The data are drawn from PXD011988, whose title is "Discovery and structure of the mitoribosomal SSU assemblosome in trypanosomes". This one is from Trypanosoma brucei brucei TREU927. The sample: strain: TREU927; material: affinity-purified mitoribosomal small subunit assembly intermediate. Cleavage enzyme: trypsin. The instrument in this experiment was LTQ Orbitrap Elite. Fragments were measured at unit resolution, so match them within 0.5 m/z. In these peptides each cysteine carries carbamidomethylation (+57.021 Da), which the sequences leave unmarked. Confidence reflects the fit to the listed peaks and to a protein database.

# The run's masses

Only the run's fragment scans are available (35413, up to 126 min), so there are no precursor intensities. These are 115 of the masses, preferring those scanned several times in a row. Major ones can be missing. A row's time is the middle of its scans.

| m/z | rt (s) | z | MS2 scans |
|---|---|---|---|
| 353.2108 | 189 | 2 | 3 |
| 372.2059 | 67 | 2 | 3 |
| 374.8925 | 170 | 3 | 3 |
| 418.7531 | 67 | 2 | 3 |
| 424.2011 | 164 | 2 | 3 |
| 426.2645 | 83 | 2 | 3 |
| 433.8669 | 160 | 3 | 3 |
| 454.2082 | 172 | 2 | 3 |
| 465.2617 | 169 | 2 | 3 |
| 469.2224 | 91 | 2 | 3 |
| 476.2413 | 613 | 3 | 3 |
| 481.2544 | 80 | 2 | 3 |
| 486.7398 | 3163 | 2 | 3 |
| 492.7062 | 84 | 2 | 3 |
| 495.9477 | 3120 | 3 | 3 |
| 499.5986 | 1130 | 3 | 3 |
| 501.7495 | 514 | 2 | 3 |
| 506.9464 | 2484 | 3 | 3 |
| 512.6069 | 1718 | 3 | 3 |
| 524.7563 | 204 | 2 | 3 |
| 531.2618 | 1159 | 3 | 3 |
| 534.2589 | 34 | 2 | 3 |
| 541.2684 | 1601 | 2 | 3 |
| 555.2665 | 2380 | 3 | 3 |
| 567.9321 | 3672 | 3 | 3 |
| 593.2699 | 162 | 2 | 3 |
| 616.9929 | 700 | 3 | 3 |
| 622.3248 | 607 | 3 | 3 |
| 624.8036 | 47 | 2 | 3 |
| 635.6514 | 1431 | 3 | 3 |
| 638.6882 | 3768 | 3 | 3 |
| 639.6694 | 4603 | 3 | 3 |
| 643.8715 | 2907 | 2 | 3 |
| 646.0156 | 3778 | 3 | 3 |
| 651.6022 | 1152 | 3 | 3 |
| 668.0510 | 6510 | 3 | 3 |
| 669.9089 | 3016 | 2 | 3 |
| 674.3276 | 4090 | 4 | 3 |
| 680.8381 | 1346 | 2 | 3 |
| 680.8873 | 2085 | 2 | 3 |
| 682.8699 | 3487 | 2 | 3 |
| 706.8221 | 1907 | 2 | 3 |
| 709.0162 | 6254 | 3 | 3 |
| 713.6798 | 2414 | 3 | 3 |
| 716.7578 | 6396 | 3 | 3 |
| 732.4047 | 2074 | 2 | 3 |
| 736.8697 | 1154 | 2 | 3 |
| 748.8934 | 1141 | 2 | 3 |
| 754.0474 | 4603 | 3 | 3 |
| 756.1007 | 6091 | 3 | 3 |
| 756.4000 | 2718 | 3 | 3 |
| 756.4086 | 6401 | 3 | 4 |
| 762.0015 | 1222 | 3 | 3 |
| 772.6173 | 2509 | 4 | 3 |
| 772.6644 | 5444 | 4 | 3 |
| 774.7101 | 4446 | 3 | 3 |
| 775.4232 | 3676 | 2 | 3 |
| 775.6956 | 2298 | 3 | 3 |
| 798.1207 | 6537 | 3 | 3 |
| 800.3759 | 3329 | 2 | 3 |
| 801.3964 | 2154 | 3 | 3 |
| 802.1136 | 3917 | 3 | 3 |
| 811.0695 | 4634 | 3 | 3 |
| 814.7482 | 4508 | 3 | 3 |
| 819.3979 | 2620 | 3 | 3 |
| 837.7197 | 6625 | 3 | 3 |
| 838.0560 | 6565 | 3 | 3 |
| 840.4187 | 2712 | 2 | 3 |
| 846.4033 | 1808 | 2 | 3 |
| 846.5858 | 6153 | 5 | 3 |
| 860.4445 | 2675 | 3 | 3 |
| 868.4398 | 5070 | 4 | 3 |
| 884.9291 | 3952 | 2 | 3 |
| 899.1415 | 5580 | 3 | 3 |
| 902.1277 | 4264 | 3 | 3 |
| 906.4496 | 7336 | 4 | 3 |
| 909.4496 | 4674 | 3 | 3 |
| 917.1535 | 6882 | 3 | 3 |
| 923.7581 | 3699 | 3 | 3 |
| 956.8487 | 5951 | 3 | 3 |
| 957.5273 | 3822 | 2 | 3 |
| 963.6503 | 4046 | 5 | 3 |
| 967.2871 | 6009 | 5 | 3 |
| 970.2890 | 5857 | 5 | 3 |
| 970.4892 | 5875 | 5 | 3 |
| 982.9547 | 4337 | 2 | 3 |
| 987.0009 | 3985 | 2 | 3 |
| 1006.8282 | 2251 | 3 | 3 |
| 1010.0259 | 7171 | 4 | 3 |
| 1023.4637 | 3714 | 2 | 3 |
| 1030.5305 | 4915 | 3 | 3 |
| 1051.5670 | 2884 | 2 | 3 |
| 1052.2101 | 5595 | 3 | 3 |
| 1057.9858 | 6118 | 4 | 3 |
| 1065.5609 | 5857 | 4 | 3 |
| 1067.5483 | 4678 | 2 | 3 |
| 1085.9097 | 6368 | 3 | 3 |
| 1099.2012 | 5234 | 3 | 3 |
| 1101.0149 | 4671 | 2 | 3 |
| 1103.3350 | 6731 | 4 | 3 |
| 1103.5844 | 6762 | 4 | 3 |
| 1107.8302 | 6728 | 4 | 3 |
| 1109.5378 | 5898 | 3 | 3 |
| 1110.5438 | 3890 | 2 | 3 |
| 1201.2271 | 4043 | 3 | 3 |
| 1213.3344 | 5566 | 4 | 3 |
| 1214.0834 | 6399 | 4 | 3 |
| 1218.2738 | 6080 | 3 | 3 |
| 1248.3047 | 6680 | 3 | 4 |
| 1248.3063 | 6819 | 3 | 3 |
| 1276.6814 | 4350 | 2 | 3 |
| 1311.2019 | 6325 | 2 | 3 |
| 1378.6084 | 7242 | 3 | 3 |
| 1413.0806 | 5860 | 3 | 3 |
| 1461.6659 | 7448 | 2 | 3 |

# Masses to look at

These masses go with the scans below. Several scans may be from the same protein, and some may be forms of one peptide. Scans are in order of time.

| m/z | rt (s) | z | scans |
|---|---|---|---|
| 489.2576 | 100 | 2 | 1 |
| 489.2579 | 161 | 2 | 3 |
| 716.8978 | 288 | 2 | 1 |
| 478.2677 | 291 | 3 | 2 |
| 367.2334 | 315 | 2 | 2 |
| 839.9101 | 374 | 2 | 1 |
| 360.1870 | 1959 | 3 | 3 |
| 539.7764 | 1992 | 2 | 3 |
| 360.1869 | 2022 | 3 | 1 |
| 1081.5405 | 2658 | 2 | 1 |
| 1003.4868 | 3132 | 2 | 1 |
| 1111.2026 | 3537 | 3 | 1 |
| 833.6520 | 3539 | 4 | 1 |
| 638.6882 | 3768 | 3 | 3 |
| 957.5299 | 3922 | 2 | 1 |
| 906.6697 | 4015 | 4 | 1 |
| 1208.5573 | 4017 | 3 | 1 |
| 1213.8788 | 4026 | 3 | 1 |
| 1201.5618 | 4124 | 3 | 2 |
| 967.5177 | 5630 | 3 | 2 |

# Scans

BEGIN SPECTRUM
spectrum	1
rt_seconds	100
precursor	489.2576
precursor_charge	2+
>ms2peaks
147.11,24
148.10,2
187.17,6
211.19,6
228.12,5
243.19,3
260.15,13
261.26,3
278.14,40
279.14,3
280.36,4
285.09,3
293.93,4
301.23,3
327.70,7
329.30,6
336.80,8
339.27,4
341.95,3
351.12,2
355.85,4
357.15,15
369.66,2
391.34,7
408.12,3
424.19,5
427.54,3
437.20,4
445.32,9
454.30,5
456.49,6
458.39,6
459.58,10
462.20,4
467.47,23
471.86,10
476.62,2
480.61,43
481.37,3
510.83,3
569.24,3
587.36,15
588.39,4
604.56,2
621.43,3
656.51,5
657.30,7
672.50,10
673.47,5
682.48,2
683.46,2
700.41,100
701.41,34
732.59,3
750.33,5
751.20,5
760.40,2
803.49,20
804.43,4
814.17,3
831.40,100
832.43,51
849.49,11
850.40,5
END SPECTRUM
Peptide call: AREETLMK - 0.99
Identified fragments: {"y1": 147.11, "y2": 278.14, "y3": 391.34, "y6": 750.33, "b2": 228.12, "b3": 357.15, "b5": 587.36, "b6": 700.41, "b7": 831.40, "y2-H2O": 260.15, "b2-NH3": 211.19, "b3-H2O": 339.27, "b5-H2O": 569.24, "a7": 803.49, "precursor-H2O++": 480.61, "b5 iso1": 588.39, "b6 iso1": 701.41, "b7 iso1": 832.43}

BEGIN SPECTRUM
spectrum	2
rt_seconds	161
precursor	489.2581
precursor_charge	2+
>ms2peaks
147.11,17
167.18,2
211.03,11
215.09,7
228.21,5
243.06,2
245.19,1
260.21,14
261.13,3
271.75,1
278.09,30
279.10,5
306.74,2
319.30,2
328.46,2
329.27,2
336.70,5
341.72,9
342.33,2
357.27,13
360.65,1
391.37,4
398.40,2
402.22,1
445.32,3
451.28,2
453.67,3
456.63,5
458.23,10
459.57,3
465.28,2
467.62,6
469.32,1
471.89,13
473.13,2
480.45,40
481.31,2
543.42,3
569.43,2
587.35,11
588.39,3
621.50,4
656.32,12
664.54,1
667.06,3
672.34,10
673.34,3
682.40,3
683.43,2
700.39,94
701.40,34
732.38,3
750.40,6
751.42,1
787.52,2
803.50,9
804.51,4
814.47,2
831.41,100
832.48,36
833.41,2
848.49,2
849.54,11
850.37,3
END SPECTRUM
Same precursor as scan 1. Recurring here: scan 1's b3, b5, b6, b7, y1, y2, y3 and y6.
Peptide call: AREETLMK - 0.99
Identified fragments: {"y1": 147.11, "y2": 278.09, "y3": 391.37, "y5": 621.50, "y6": 750.40, "b2": 228.21, "b3": 357.27, "b5": 587.35, "b6": 700.39, "b7": 831.41, "y2-H2O": 260.21, "y6-H2O": 732.38, "b2-NH3": 211.03, "b6-H2O": 682.40, "b6-H2O++": 341.72, "b7-NH3": 814.47, "a4": 458.23, "a6": 672.34, "a7": 803.50, "precursor-H2O++": 480.45, "b5 iso1": 588.39, "b6 iso1": 701.40, "y6 iso1": 751.42, "b7 iso1": 832.48}

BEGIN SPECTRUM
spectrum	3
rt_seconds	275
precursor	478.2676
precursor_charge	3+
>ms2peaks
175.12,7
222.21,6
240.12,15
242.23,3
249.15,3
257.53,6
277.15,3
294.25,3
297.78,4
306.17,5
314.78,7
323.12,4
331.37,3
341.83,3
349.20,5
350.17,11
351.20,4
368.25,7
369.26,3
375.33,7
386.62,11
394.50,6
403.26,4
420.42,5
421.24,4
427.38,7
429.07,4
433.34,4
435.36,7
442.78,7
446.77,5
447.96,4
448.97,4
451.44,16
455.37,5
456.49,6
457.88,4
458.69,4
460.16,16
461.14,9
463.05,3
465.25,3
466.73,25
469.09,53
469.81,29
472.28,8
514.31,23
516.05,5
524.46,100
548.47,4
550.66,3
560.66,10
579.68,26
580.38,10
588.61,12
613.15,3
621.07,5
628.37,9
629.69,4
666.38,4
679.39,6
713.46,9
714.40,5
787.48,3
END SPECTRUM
Peptide call: EKQPPPKNPLER - 0.99
Identified fragments: {"y1": 175.12, "y4": 514.31, "y5": 628.37, "y7++": 427.38, "y9++": 524.46, "y9+++": 350.17, "y10++": 588.61, "b5": 580.38, "b7++": 403.26, "b8++": 460.16, "b2-H2O": 240.12, "b3-H2O": 368.25, "b4-H2O": 465.25, "b7-H2O": 787.48, "b8-H2O++": 451.44, "precursor-H2O+++": 472.28}

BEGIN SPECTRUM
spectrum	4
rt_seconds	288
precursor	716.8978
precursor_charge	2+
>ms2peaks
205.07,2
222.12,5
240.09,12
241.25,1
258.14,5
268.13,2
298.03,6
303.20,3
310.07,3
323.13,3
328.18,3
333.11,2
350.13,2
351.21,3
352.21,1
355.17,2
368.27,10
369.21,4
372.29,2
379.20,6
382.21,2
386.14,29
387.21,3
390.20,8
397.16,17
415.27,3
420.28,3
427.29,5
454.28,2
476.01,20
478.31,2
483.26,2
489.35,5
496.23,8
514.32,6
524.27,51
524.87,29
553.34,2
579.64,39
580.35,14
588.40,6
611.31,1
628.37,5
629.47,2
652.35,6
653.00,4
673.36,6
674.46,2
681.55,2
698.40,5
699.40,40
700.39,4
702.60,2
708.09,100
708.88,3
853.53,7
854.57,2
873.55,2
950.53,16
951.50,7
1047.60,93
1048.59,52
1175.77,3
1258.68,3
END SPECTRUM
The same neutral mass as scan 3, at another charge and at about the same time. Recurring here: that scan's b5, y4, y5, y7++, y9++ and y10++.
Peptide call: EKQPPPKNPLER - 0.99
Identified fragments: {"y4": 514.32, "y5": 628.37, "y7": 853.53, "y7++": 427.29, "y8": 950.53, "y8++": 476.01, "y9": 1047.60, "y9++": 524.27, "y10": 1175.77, "y10++": 588.40, "y11++": 652.35, "b2": 258.14, "b3": 386.14, "b4": 483.26, "b5": 580.35, "b11": 1258.68, "y4-H2O": 496.23, "y5-NH3": 611.31, "b2-H2O": 240.09, "b3-H2O": 368.27, "precursor-H2O++": 708.09, "b3 iso1": 387.21, "y5 iso1": 629.47, "y7 iso1": 854.57, "y8 iso1": 951.50, "y9 iso1": 1048.59}

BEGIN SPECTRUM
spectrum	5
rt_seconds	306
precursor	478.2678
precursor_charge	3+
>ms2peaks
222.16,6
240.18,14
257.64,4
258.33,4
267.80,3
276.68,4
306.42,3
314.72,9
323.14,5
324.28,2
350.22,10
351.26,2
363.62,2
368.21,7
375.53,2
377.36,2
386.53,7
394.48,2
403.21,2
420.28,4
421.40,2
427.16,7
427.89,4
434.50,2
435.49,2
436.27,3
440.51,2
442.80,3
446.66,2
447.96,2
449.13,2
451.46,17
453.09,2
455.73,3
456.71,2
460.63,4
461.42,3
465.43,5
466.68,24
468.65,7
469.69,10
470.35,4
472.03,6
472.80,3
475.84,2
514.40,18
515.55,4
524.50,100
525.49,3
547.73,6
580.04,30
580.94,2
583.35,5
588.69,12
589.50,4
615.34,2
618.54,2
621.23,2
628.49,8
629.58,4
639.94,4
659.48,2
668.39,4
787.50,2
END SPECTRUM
Same neutral mass as scan 4, at another charge and at about the same time. The peaks in common include that scan's b2, y4, y5, y9++ and y10++.
Peptide call: EKQPPPKNPLER - 0.99
Identified fragments: {"y4": 514.40, "y5": 628.49, "y5++": 314.72, "y9++": 524.50, "y9+++": 350.22, "y10++": 588.69, "b2": 258.33, "b2-H2O": 240.18, "b8-H2O++": 451.46, "y4 iso1": 515.55, "y5 iso1": 629.58}

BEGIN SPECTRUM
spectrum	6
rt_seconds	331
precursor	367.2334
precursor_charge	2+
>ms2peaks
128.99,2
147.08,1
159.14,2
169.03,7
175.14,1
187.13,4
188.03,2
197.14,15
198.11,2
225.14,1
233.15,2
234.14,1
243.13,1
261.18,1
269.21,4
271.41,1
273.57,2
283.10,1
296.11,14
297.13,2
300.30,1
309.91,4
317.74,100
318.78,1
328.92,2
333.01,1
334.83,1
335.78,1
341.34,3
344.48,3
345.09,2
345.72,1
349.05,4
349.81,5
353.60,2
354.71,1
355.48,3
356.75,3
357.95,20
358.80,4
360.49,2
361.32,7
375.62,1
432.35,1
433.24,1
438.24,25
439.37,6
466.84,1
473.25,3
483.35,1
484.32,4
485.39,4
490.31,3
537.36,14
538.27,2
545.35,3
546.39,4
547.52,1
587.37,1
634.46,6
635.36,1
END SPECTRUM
Peptide call: VPVPPPK - 0.99
Identified fragments: {"y3": 341.34, "y4": 438.24, "y5": 537.36, "y5++": 269.21, "y6": 634.46, "y6++": 317.74, "b2": 197.14, "b3": 296.11, "b5": 490.31, "precursor-H2O++": 357.95, "y4 iso1": 439.37, "y5 iso1": 538.27, "y6 iso1": 635.36}

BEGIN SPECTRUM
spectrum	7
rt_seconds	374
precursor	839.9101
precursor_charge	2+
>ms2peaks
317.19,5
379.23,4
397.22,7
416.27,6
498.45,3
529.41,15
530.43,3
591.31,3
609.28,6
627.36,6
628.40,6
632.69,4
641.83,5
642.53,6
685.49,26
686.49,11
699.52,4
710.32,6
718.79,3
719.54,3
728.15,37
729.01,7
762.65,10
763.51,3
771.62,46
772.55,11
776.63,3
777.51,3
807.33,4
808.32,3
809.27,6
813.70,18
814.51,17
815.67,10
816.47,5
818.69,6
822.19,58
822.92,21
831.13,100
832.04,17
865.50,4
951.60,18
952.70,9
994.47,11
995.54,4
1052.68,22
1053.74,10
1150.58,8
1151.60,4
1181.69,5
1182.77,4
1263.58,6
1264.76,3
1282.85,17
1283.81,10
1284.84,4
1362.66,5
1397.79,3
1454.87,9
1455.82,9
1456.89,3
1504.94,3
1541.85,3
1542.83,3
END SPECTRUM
Peptide call: HSGDTETHEGVIVAAR - 0.99
Identified fragments: {"y3": 317.19, "y4": 416.27, "y5": 529.41, "y7": 685.49, "y8": 814.51, "y9": 951.60, "y10": 1052.68, "y11": 1181.69, "y11++": 591.31, "y12": 1282.85, "y12++": 641.83, "y13": 1397.79, "y13++": 699.52, "y14": 1454.87, "y14++": 728.15, "y15": 1541.85, "y15++": 771.62, "b4": 397.22, "b6": 627.36, "b8": 865.50, "b9": 994.47, "b11": 1150.58, "b12": 1263.58, "b13": 1362.66, "y15-H2O++": 762.65, "b4-H2O": 379.23, "b6-H2O": 609.28, "b7-H2O": 710.32, "precursor-H2O++": 831.13, "y5 iso1": 530.43, "y7 iso1": 686.49, "y8 iso1": 815.67, "y9 iso1": 952.70, "b9 iso1": 995.54, "y10 iso1": 1053.74, "b11 iso1": 1151.60, "y11 iso1": 1182.77, "y12 iso1": 1283.81, "y14 iso1": 1455.82}

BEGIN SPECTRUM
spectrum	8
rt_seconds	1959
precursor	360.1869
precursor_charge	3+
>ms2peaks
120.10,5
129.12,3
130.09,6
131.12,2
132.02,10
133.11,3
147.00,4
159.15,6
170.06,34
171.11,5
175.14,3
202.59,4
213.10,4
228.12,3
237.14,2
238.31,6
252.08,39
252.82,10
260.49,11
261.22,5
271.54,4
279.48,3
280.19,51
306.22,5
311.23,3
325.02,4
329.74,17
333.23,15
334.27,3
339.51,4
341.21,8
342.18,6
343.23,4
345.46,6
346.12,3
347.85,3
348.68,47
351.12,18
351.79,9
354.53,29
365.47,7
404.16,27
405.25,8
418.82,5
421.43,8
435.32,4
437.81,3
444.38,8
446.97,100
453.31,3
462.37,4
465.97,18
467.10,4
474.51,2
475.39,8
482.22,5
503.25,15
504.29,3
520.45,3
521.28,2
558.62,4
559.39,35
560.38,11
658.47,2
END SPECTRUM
Peptide call: WPHVPEWK - 0.99
Identified fragments: {"y2": 333.23, "y3": 462.37, "y4": 559.39, "y4++": 280.19, "y5": 658.47, "y5++": 329.74, "y7++": 446.97, "b3": 421.43, "b4": 520.45, "precursor-H2O+++": 354.53, "y4 iso1": 560.38}

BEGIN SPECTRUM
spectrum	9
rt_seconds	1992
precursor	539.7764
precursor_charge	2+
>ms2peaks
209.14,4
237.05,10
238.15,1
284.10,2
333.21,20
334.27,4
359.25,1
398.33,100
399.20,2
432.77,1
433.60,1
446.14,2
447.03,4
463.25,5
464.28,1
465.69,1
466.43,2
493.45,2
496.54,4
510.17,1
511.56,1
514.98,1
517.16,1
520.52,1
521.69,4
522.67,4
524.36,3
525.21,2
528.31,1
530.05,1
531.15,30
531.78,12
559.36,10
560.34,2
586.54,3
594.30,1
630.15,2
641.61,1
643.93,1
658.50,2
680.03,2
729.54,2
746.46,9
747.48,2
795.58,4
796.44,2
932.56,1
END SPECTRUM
Same neutral mass as scan 8, in a different charge state. Recurring here: scan 8's y2, y4 and y7++.
Peptide call: WPHVPEWK - 0.98
Identified fragments: {"y2": 333.21, "y4": 559.36, "y6": 795.58, "y6++": 398.33, "y7++": 447.03, "b2": 284.10, "b6": 746.46, "precursor-H2O++": 531.15, "y4 iso1": 560.34, "b6 iso1": 747.48, "y6 iso1": 796.44}

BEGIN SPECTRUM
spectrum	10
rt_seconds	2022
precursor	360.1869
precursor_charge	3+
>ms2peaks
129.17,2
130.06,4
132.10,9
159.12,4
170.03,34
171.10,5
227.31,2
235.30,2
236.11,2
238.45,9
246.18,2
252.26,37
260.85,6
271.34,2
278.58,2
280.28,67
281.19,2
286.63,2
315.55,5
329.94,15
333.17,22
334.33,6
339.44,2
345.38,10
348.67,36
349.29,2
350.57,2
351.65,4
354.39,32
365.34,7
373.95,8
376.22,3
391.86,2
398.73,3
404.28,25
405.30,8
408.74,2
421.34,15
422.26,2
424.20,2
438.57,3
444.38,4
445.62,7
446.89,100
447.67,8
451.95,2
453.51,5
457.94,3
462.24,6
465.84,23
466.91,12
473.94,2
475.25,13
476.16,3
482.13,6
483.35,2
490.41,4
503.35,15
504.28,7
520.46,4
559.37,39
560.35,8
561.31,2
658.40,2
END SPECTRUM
Same precursor as scan 8. The peaks in common include scan 8's b4, y2, y3, y4, y4++, y5, y5++ and y7++.
Peptide call: WPHVPEWK - 0.99
Identified fragments: {"y2": 333.17, "y3": 462.24, "y4": 559.37, "y4++": 280.28, "y5": 658.40, "y5++": 329.94, "y7++": 446.89, "b3": 421.34, "b4": 520.46, "b4++": 260.85, "b6++": 373.95, "y1-H2O": 129.17, "precursor-H2O+++": 354.39, "b3 iso1": 422.26, "y4 iso1": 560.35}

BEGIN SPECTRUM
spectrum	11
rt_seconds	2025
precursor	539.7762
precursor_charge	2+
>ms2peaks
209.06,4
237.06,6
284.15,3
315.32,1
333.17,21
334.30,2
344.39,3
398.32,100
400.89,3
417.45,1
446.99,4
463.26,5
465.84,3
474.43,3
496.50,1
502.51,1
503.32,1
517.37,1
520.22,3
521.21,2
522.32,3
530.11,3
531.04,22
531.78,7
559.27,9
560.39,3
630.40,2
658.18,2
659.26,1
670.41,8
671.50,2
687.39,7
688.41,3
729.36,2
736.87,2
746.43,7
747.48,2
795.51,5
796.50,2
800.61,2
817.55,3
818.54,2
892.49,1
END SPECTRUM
Same precursor as scan 9. Shared peaks include scan 9's b2, b6, y2, y4, y6 and y6++.
Peptide call: WPHVPEWK - 0.98
Identified fragments: {"y2": 333.17, "y4": 559.27, "y6": 795.51, "y6++": 398.32, "b2": 284.15, "b4": 520.22, "b6": 746.43, "precursor-H2O++": 531.04, "y4 iso1": 560.39, "b6 iso1": 747.48, "y6 iso1": 796.50}

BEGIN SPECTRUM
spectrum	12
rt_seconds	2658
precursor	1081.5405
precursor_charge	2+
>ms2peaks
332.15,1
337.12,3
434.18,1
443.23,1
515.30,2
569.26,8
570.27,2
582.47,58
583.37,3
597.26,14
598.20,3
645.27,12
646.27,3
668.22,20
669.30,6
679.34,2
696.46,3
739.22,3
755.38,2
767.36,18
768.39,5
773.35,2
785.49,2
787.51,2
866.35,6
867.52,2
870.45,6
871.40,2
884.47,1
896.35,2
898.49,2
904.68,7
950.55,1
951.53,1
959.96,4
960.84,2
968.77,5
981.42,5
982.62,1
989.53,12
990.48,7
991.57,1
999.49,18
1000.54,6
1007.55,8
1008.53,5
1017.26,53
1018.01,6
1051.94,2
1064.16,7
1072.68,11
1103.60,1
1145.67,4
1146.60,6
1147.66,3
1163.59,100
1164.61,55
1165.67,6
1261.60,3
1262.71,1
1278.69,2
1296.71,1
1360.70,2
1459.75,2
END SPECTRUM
Peptide call: EPQPYAVVDPVYCEALRR - 0.90
Identified fragments: {"y9": 1163.59, "y9++": 582.47, "y15++": 904.68, "y16++": 968.77, "y17++": 1017.26, "b7": 785.49, "b9": 999.49, "y9-H2O": 1145.67, "y9-NH3": 1146.60, "y10-NH3": 1261.60, "b3-H2O": 337.12, "b5-H2O": 597.26, "b6-H2O": 668.22, "b7-H2O": 767.36, "b8-H2O": 866.35, "b9-H2O": 981.42, "precursor-H2O++": 1072.68, "b9 iso1": 1000.54, "y9-NH3 iso1": 1147.66, "y9 iso1": 1164.61, "y10-NH3 iso1": 1262.71}

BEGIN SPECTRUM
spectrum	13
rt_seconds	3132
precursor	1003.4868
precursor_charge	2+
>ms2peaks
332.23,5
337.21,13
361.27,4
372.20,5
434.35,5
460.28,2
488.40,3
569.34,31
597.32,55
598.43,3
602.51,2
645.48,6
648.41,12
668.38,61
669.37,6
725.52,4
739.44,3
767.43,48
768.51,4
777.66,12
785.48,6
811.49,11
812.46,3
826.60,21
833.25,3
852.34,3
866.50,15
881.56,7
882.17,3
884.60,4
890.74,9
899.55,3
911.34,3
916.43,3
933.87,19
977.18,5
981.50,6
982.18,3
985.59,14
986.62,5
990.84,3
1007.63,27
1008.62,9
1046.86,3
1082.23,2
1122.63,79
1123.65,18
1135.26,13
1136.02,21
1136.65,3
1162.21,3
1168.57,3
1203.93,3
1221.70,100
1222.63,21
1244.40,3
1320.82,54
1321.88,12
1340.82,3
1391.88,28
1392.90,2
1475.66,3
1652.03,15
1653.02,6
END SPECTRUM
Compared with scan 12, this peptide measures about 156.11 Da lighter. Shared peaks include scan 12's b7. Moved by the same mass, divided by the ion's charge: that scan's y9 to 1007.63 (y8 here), y15++ to 826.60 (y14++ here), y16++ to 890.74 (y15++ here).
Peptide call: EPQPYAVVDPVYCEALR - 0.99
Identified fragments: {"y4": 488.40, "y5": 648.41, "y6": 811.49, "y8": 1007.63, "y9": 1122.63, "y10": 1221.70, "y11": 1320.82, "y12": 1391.88, "y14": 1652.03, "y14++": 826.60, "y15++": 890.74, "b7": 785.48, "b8": 884.60, "y15-H2O++": 881.56, "b3-H2O": 337.21, "b4-H2O": 434.35, "b5-H2O": 597.32, "b6-H2O": 668.38, "b7-H2O": 767.43, "b8-H2O": 866.50, "b9-H2O": 981.50, "b12-H2O": 1340.82, "y6 iso1": 812.46, "y8 iso1": 1008.62, "y9 iso1": 1123.65, "y10 iso1": 1222.63, "y11 iso1": 1321.88, "y12 iso1": 1392.90, "y14 iso1": 1653.02}

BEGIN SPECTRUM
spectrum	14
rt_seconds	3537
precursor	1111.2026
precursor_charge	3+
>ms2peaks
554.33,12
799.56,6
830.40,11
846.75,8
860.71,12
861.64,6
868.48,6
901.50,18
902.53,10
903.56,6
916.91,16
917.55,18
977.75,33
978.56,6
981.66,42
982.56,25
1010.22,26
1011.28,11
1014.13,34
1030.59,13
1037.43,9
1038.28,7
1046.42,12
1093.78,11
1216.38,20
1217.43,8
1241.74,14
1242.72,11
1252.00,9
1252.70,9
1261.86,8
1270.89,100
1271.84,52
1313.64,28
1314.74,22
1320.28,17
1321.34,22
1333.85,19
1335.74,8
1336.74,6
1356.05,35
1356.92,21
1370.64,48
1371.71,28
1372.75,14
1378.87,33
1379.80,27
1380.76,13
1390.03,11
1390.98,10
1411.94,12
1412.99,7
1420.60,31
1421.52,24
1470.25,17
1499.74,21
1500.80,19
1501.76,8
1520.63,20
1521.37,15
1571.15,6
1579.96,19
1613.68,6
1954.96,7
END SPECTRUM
Peptide call: YETVEAVPRPVHPDEIEGPWEAYITYDR - 0.99
Identified fragments: {"y4": 554.33, "y6": 830.40, "y7": 901.50, "y8": 1030.59, "y10": 1313.64, "y11": 1370.64, "y12": 1499.74, "y16++": 977.75, "y17++": 1046.42, "y21++": 1270.89, "y22++": 1320.28, "y23++": 1356.05, "y24++": 1420.60, "y26++": 1520.63, "y26+++": 1014.13, "b11": 1241.74, "b12": 1378.87, "b15++": 860.71, "b16++": 916.91, "b17++": 981.66, "b18++": 1010.22, "b21++": 1216.38, "b22++": 1252.00, "b24++": 1390.03, "y21-H2O++": 1261.86, "y7 iso1": 902.53, "b11 iso1": 1242.72, "y10 iso1": 1314.74, "y11 iso1": 1371.71, "b12 iso1": 1379.80, "y12 iso1": 1500.80}

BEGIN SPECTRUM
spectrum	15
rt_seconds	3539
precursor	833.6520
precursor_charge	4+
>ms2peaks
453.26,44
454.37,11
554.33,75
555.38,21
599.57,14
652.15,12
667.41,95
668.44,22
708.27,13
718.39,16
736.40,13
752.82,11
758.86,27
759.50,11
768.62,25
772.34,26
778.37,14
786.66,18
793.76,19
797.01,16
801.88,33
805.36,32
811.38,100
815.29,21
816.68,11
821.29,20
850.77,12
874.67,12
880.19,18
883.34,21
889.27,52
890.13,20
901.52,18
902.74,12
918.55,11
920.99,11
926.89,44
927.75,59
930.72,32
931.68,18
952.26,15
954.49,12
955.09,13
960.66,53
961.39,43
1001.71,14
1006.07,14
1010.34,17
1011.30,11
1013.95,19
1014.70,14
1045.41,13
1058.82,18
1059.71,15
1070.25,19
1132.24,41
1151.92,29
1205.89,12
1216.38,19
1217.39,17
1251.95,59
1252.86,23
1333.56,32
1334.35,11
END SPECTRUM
Same neutral mass as scan 14, in a different charge state and at about the same time. Recurring here: scan 14's b18++, b22++, y4 and y7.
Peptide call: YETVEAVPRPVHPDEIEGPWEAYITYDR - 0.90
Identified fragments: {"y3": 453.26, "y4": 554.33, "y5": 667.41, "y7": 901.52, "y20+++": 815.29, "b18++": 1010.34, "b19++": 1058.82, "b20++": 1151.92, "b21+++": 811.38, "b22++": 1251.95, "b23++": 1333.56, "b24+++": 926.89, "b25+++": 960.66, "b23+++ or b8": 889.27, "b21++ or y9": 1216.38, "y3 iso1": 454.37, "y4 iso1": 555.38, "y5 iso1": 668.44}

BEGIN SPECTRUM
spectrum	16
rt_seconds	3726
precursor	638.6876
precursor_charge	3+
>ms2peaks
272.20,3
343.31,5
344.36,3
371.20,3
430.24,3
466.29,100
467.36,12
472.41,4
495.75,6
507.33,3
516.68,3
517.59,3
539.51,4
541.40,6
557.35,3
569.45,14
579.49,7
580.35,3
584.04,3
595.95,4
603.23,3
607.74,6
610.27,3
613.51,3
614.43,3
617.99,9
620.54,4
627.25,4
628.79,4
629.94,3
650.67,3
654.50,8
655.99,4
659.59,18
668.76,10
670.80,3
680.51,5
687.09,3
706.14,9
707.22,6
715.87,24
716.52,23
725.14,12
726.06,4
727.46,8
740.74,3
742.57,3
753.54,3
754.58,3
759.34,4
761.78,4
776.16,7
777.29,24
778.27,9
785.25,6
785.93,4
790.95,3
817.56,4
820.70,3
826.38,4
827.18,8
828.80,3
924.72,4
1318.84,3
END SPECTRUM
Peptide call: TTIQLGYFPNVTLPPPR - 0.99
Identified fragments: {"y2": 272.20, "y4": 466.29, "y5": 579.49, "y6": 680.51, "y10++": 569.45, "b5": 557.35, "b6": 614.43, "b7": 777.29, "b8": 924.72, "b11++": 617.99, "b12++": 668.76, "b13++": 725.14, "b12-H2O++": 659.59, "b13-H2O++": 715.87, "y4 iso1": 467.36, "y5 iso1": 580.35, "b7 iso1": 778.27}

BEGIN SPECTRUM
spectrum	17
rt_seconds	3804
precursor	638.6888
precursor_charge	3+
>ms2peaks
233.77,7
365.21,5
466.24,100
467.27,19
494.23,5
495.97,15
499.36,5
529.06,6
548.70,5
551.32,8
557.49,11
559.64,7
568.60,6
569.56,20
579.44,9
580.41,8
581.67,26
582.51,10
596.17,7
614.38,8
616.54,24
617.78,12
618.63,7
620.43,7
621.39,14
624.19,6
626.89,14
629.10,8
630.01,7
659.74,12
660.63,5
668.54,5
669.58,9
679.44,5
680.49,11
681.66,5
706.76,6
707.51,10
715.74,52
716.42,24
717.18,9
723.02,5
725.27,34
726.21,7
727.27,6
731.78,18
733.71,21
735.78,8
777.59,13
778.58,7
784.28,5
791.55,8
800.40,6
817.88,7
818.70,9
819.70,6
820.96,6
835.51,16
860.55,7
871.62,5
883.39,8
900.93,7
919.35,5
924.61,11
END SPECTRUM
The same precursor as scan 16. Shared peaks include scan 16's b7, b8, b12++, b13++, y4, y5, y6 and y10++.
Peptide call: TTIQLGYFPNVTLPPPR - 0.99
Identified fragments: {"y4": 466.24, "y5": 579.44, "y6": 680.49, "y9++": 495.97, "y10++": 569.56, "y12++": 679.44, "b5": 557.49, "b6": 614.38, "b7": 777.59, "b8": 924.61, "b12++": 668.54, "b13++": 725.27, "b13-H2O++": 715.74, "y4 iso1": 467.27, "y6 iso1": 681.66, "b7 iso1": 778.58}

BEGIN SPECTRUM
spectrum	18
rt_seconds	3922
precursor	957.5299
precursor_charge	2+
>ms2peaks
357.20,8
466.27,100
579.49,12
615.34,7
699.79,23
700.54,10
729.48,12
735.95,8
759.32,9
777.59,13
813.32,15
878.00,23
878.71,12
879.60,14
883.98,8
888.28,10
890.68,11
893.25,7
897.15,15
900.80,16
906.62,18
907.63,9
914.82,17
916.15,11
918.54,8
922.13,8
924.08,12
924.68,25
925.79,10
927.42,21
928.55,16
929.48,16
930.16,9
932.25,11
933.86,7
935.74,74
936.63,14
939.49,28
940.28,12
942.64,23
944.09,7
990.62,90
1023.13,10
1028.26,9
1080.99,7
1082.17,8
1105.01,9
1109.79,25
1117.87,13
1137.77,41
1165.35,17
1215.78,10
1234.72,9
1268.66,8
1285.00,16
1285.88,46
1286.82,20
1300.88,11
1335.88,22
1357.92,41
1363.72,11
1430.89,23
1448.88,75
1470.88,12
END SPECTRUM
Same neutral mass as scan 17, in a different charge state, but 2 min later. Recurring here: that scan's b7, b8, y4 and y5.
Peptide call: TTIQLGYFPNVTLPPPR - 0.99
Identified fragments: {"y4": 466.27, "y5": 579.49, "y9": 990.62, "y10": 1137.77, "y11": 1300.88, "y12": 1357.92, "y13": 1470.88, "y13++": 735.95, "b7": 777.59, "b8": 924.68, "b11": 1234.72, "b12": 1335.88, "b13": 1448.88, "b8-H2O": 906.62, "b13-H2O": 1430.89, "b8-H2O iso1": 907.63, "b8 iso1": 925.79}

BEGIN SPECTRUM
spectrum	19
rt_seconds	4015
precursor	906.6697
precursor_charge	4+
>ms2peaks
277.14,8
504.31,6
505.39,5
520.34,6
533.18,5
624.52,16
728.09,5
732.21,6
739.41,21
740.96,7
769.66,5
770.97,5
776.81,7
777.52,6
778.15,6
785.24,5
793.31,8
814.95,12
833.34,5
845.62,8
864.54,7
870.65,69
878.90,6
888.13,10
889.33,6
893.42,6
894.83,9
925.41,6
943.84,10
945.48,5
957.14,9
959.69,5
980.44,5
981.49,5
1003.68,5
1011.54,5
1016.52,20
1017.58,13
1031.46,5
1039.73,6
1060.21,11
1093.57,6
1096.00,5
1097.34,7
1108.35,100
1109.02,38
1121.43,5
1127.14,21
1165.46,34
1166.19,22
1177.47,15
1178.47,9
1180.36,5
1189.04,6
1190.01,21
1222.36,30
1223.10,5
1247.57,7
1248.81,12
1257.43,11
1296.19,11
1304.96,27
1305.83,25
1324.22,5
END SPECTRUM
Peptide call: AYHQWSTAAPSAYDYTEVELAPGIFANDAISDK + a sodium ion in place of a proton (+21.982 Da) (site open) - 0.40
Identified fragments: {"y5": 533.18, "y8": 833.34, "y9": 980.44, "y10": 1093.57, "y12++": 624.52, "y17++": 894.83, "y21++": 1177.47, "y24++": 1304.96, "b9": 1016.52, "b21++": 1189.04, "b23-H2O++ or b23-NH3++": 1257.43, "b9 iso1": 1017.58}

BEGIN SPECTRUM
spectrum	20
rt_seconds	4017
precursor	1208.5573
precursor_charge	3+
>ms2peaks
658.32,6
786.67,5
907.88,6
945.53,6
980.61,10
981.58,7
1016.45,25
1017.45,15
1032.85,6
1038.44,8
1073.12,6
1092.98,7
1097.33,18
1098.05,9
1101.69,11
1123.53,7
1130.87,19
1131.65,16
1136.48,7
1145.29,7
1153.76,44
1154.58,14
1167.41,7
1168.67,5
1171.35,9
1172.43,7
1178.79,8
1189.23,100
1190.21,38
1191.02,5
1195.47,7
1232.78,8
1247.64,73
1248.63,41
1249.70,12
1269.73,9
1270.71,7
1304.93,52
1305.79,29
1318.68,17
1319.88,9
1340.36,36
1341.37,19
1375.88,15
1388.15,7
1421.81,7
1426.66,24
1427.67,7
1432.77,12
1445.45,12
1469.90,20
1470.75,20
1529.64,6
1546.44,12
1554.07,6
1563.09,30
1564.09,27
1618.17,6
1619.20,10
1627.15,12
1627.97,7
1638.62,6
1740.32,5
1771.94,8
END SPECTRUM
Peptide call: AYHQWSTAAPSAYDYTEVELAPGIFANDAISDK plus a sodium ion in place of a proton (+21.982 Da), site not determined - 0.90
Identified fragments: {"y9": 980.61, "y12": 1247.64, "y13": 1318.68, "y19++": 1038.44, "y24++": 1304.93, "y25++": 1340.36, "y26++": 1375.88, "y27++": 1426.66, "y28++": 1469.90, "y29++": 1563.09, "y30++": 1627.15, "y31+++": 1130.87, "b8": 945.53, "b9": 1016.45, "b19++": 1097.33, "b20++": 1153.76, "b21++": 1189.23, "b28++": 1546.44, "a5": 658.32, "y9 iso1": 981.58, "b9 iso1": 1017.45, "y12 iso1": 1248.63}

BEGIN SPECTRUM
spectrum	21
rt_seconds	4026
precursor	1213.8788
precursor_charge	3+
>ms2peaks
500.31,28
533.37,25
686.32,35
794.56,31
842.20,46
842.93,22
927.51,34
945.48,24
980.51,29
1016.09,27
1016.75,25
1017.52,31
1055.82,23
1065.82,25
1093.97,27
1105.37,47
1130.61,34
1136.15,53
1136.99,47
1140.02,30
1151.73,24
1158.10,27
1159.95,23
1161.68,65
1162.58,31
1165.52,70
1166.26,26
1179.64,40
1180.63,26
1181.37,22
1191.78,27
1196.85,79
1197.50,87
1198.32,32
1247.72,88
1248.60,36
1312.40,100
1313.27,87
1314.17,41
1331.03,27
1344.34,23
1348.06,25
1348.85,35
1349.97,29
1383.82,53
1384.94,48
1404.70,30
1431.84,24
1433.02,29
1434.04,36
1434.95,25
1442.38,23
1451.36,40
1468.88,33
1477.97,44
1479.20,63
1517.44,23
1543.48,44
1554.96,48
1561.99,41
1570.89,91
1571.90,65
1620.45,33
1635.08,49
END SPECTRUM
Peptide call: AYHQWSTAAPSAYDYTEVELAPGIFANDAISDK, carrying a calcium ion in place of two protons (+37.947 Da) at an undetermined site - 0.40
Identified fragments: {"y5": 533.37, "y9": 980.51, "y12": 1247.72, "y14": 1431.84, "y24++": 1312.40, "y25++": 1348.06, "y26++": 1383.82, "y27++": 1434.04, "y28++": 1477.97, "y29++": 1570.89, "y30++": 1635.08, "y31+++": 1136.15, "b4": 500.31, "b5": 686.32, "b14++": 794.56, "b19++": 1105.37, "b20++": 1161.68, "b21++": 1197.50, "b24++": 1331.03, "b8 or y18++": 945.48, "y12 iso1": 1248.60}

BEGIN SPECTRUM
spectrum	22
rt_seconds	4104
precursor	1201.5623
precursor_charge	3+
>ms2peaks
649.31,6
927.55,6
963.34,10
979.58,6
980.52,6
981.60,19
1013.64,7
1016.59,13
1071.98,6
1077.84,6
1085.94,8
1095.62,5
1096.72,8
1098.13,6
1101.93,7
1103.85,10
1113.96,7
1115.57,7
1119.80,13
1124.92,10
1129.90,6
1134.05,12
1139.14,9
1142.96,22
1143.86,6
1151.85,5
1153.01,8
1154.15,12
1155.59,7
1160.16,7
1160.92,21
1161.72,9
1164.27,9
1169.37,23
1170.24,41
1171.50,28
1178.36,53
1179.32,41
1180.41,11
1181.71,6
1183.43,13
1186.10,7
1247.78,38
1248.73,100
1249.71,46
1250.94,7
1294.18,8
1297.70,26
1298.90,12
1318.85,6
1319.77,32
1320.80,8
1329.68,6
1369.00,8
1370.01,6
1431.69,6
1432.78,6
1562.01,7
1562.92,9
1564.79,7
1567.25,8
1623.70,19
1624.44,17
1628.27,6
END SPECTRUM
Against scan 20, this peptide measures about 20.98 Da lighter. Recurring here: that scan's b9. Moved by the same mass, divided by the ion's charge: scan 20's b20++ to 1142.96, b21++ to 1178.36, y24++ to 1294.18, y25++ to 1329.68.
Peptide call: AYHQWSTAAPSAYDYTEVELAPGIFAN[Deamidated]DAISDK - 0.65
Identified fragments: {"y9": 981.60, "y11": 1151.85, "y12": 1248.73, "y13": 1319.77, "y15": 1562.01, "y24++": 1294.18, "y25++": 1329.68, "b9": 1016.59, "b20++": 1142.96, "b21++": 1178.36, "b8-H2O": 927.55, "b10-H2O": 1095.62, "b10-NH3": 1096.72, "b21-H2O++": 1169.37, "y12 iso1": 1249.71, "y13 iso1": 1320.80}

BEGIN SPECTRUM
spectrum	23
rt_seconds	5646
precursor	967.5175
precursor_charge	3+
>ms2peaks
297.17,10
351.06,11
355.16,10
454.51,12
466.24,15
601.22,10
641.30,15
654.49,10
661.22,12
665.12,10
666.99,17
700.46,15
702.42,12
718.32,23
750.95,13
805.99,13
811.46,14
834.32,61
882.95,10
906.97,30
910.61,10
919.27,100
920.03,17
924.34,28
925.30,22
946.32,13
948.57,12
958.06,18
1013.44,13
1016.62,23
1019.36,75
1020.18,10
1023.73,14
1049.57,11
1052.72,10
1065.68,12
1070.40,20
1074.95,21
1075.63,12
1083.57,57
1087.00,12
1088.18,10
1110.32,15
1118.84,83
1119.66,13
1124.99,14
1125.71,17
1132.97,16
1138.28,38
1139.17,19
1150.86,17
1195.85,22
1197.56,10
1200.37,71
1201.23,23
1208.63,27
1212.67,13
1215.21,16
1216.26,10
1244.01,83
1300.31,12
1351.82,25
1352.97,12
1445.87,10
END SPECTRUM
Peptide call: EDGLSYAQSLGITTIGVATVLGLTEHVR - 0.99
Identified fragments: {"y5": 641.30, "y7": 811.46, "y9": 1023.73, "y11": 1195.85, "y13": 1351.82, "y16++": 834.32, "y18++": 919.27, "y20++": 1019.36, "y21++": 1083.57, "y22++": 1118.84, "y23++": 1200.37, "y24++": 1244.01, "y25++": 1300.31, "b6": 665.12, "b7-H2O": 718.32, "y13 iso1": 1352.97}

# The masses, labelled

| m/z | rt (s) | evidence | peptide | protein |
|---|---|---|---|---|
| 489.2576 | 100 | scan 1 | AREETLMK | Large ribosomal subunit protein uL29m (Q38EM7) |
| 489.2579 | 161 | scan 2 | AREETLMK | Large ribosomal subunit protein uL29m (Q38EM7) |
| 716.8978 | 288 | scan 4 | EKQPPPKNPLER | Large ribosomal subunit protein uL29m (Q38EM7) |
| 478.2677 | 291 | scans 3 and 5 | EKQPPPKNPLER | Large ribosomal subunit protein uL29m (Q38EM7) |
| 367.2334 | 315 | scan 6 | VPVPPPK | Large ribosomal subunit protein uL29m (Q38EM7) |
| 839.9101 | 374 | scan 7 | HSGDTETHEGVIVAAR | Large ribosomal subunit protein uL29m (Q38EM7) |
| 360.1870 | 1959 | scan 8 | WPHVPEWK | Large ribosomal subunit protein uL29m (Q38EM7) |
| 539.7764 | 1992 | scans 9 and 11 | WPHVPEWK | Large ribosomal subunit protein uL29m (Q38EM7) |
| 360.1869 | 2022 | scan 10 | WPHVPEWK | Large ribosomal subunit protein uL29m (Q38EM7) |
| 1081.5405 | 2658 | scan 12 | EPQPYAVVDPVYCEALRR | Large ribosomal subunit protein uL29m (Q38EM7) |
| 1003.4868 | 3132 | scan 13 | EPQPYAVVDPVYCEALR | Large ribosomal subunit protein uL29m (Q38EM7) |
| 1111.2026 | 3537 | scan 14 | YETVEAVPRPVHPDEIEGPWEAYITYDR | Large ribosomal subunit protein uL29m (Q38EM7) |
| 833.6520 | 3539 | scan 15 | YETVEAVPRPVHPDEIEGPWEAYITYDR | Large ribosomal subunit protein uL29m (Q38EM7) |
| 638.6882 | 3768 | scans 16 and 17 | TTIQLGYFPNVTLPPPR | Large ribosomal subunit protein uL29m (Q38EM7) |
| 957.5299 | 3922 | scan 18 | TTIQLGYFPNVTLPPPR | Large ribosomal subunit protein uL29m (Q38EM7) |
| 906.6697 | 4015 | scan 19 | AYHQWSTAAPSAYDYTEVELAPGIFANDAISDK with a sodium ion in place of a proton (+21.982 Da); the site is not settled (only a guess) | Large ribosomal subunit protein uL29m (Q38EM7), if the peptide is right |
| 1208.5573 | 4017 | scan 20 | AYHQWSTAAPSAYDYTEVELAPGIFANDAISDK plus a sodium ion in place of a proton (+21.982 Da), site not determined | Large ribosomal subunit protein uL29m (Q38EM7) |
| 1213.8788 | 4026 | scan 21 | AYHQWSTAAPSAYDYTEVELAPGIFANDAISDK and a calcium ion in place of two protons (+37.947 Da), position not fixed by the fragments (only a guess) | Large ribosomal subunit protein uL29m (Q38EM7), if the peptide is right |
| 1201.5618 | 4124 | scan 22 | AYHQWSTAAPSAYDYTEVELAPGIFAN[Deamidated]DAISDK (uncertain) | Large ribosomal subunit protein uL29m (Q38EM7), if the peptide is right |
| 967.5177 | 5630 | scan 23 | EDGLSYAQSLGITTIGVATVLGLTEHVR | Large ribosomal subunit protein uL29m (Q38EM7) |

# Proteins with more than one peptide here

- Scans 1, 2, 3, 4, 5, 6, 7, 8, 9, 10, 11, 12, 13, 14, 15, 16, 17, 18, 20 and 23: 11 peptides of Large ribosomal subunit protein uL29m (Tb09.160.5240, Q38EM7). These scans cover residues 204-236, 240-274, 286-376 and 379-394 of its 471 residues. Scans 19, 21 and 22 may belong here too.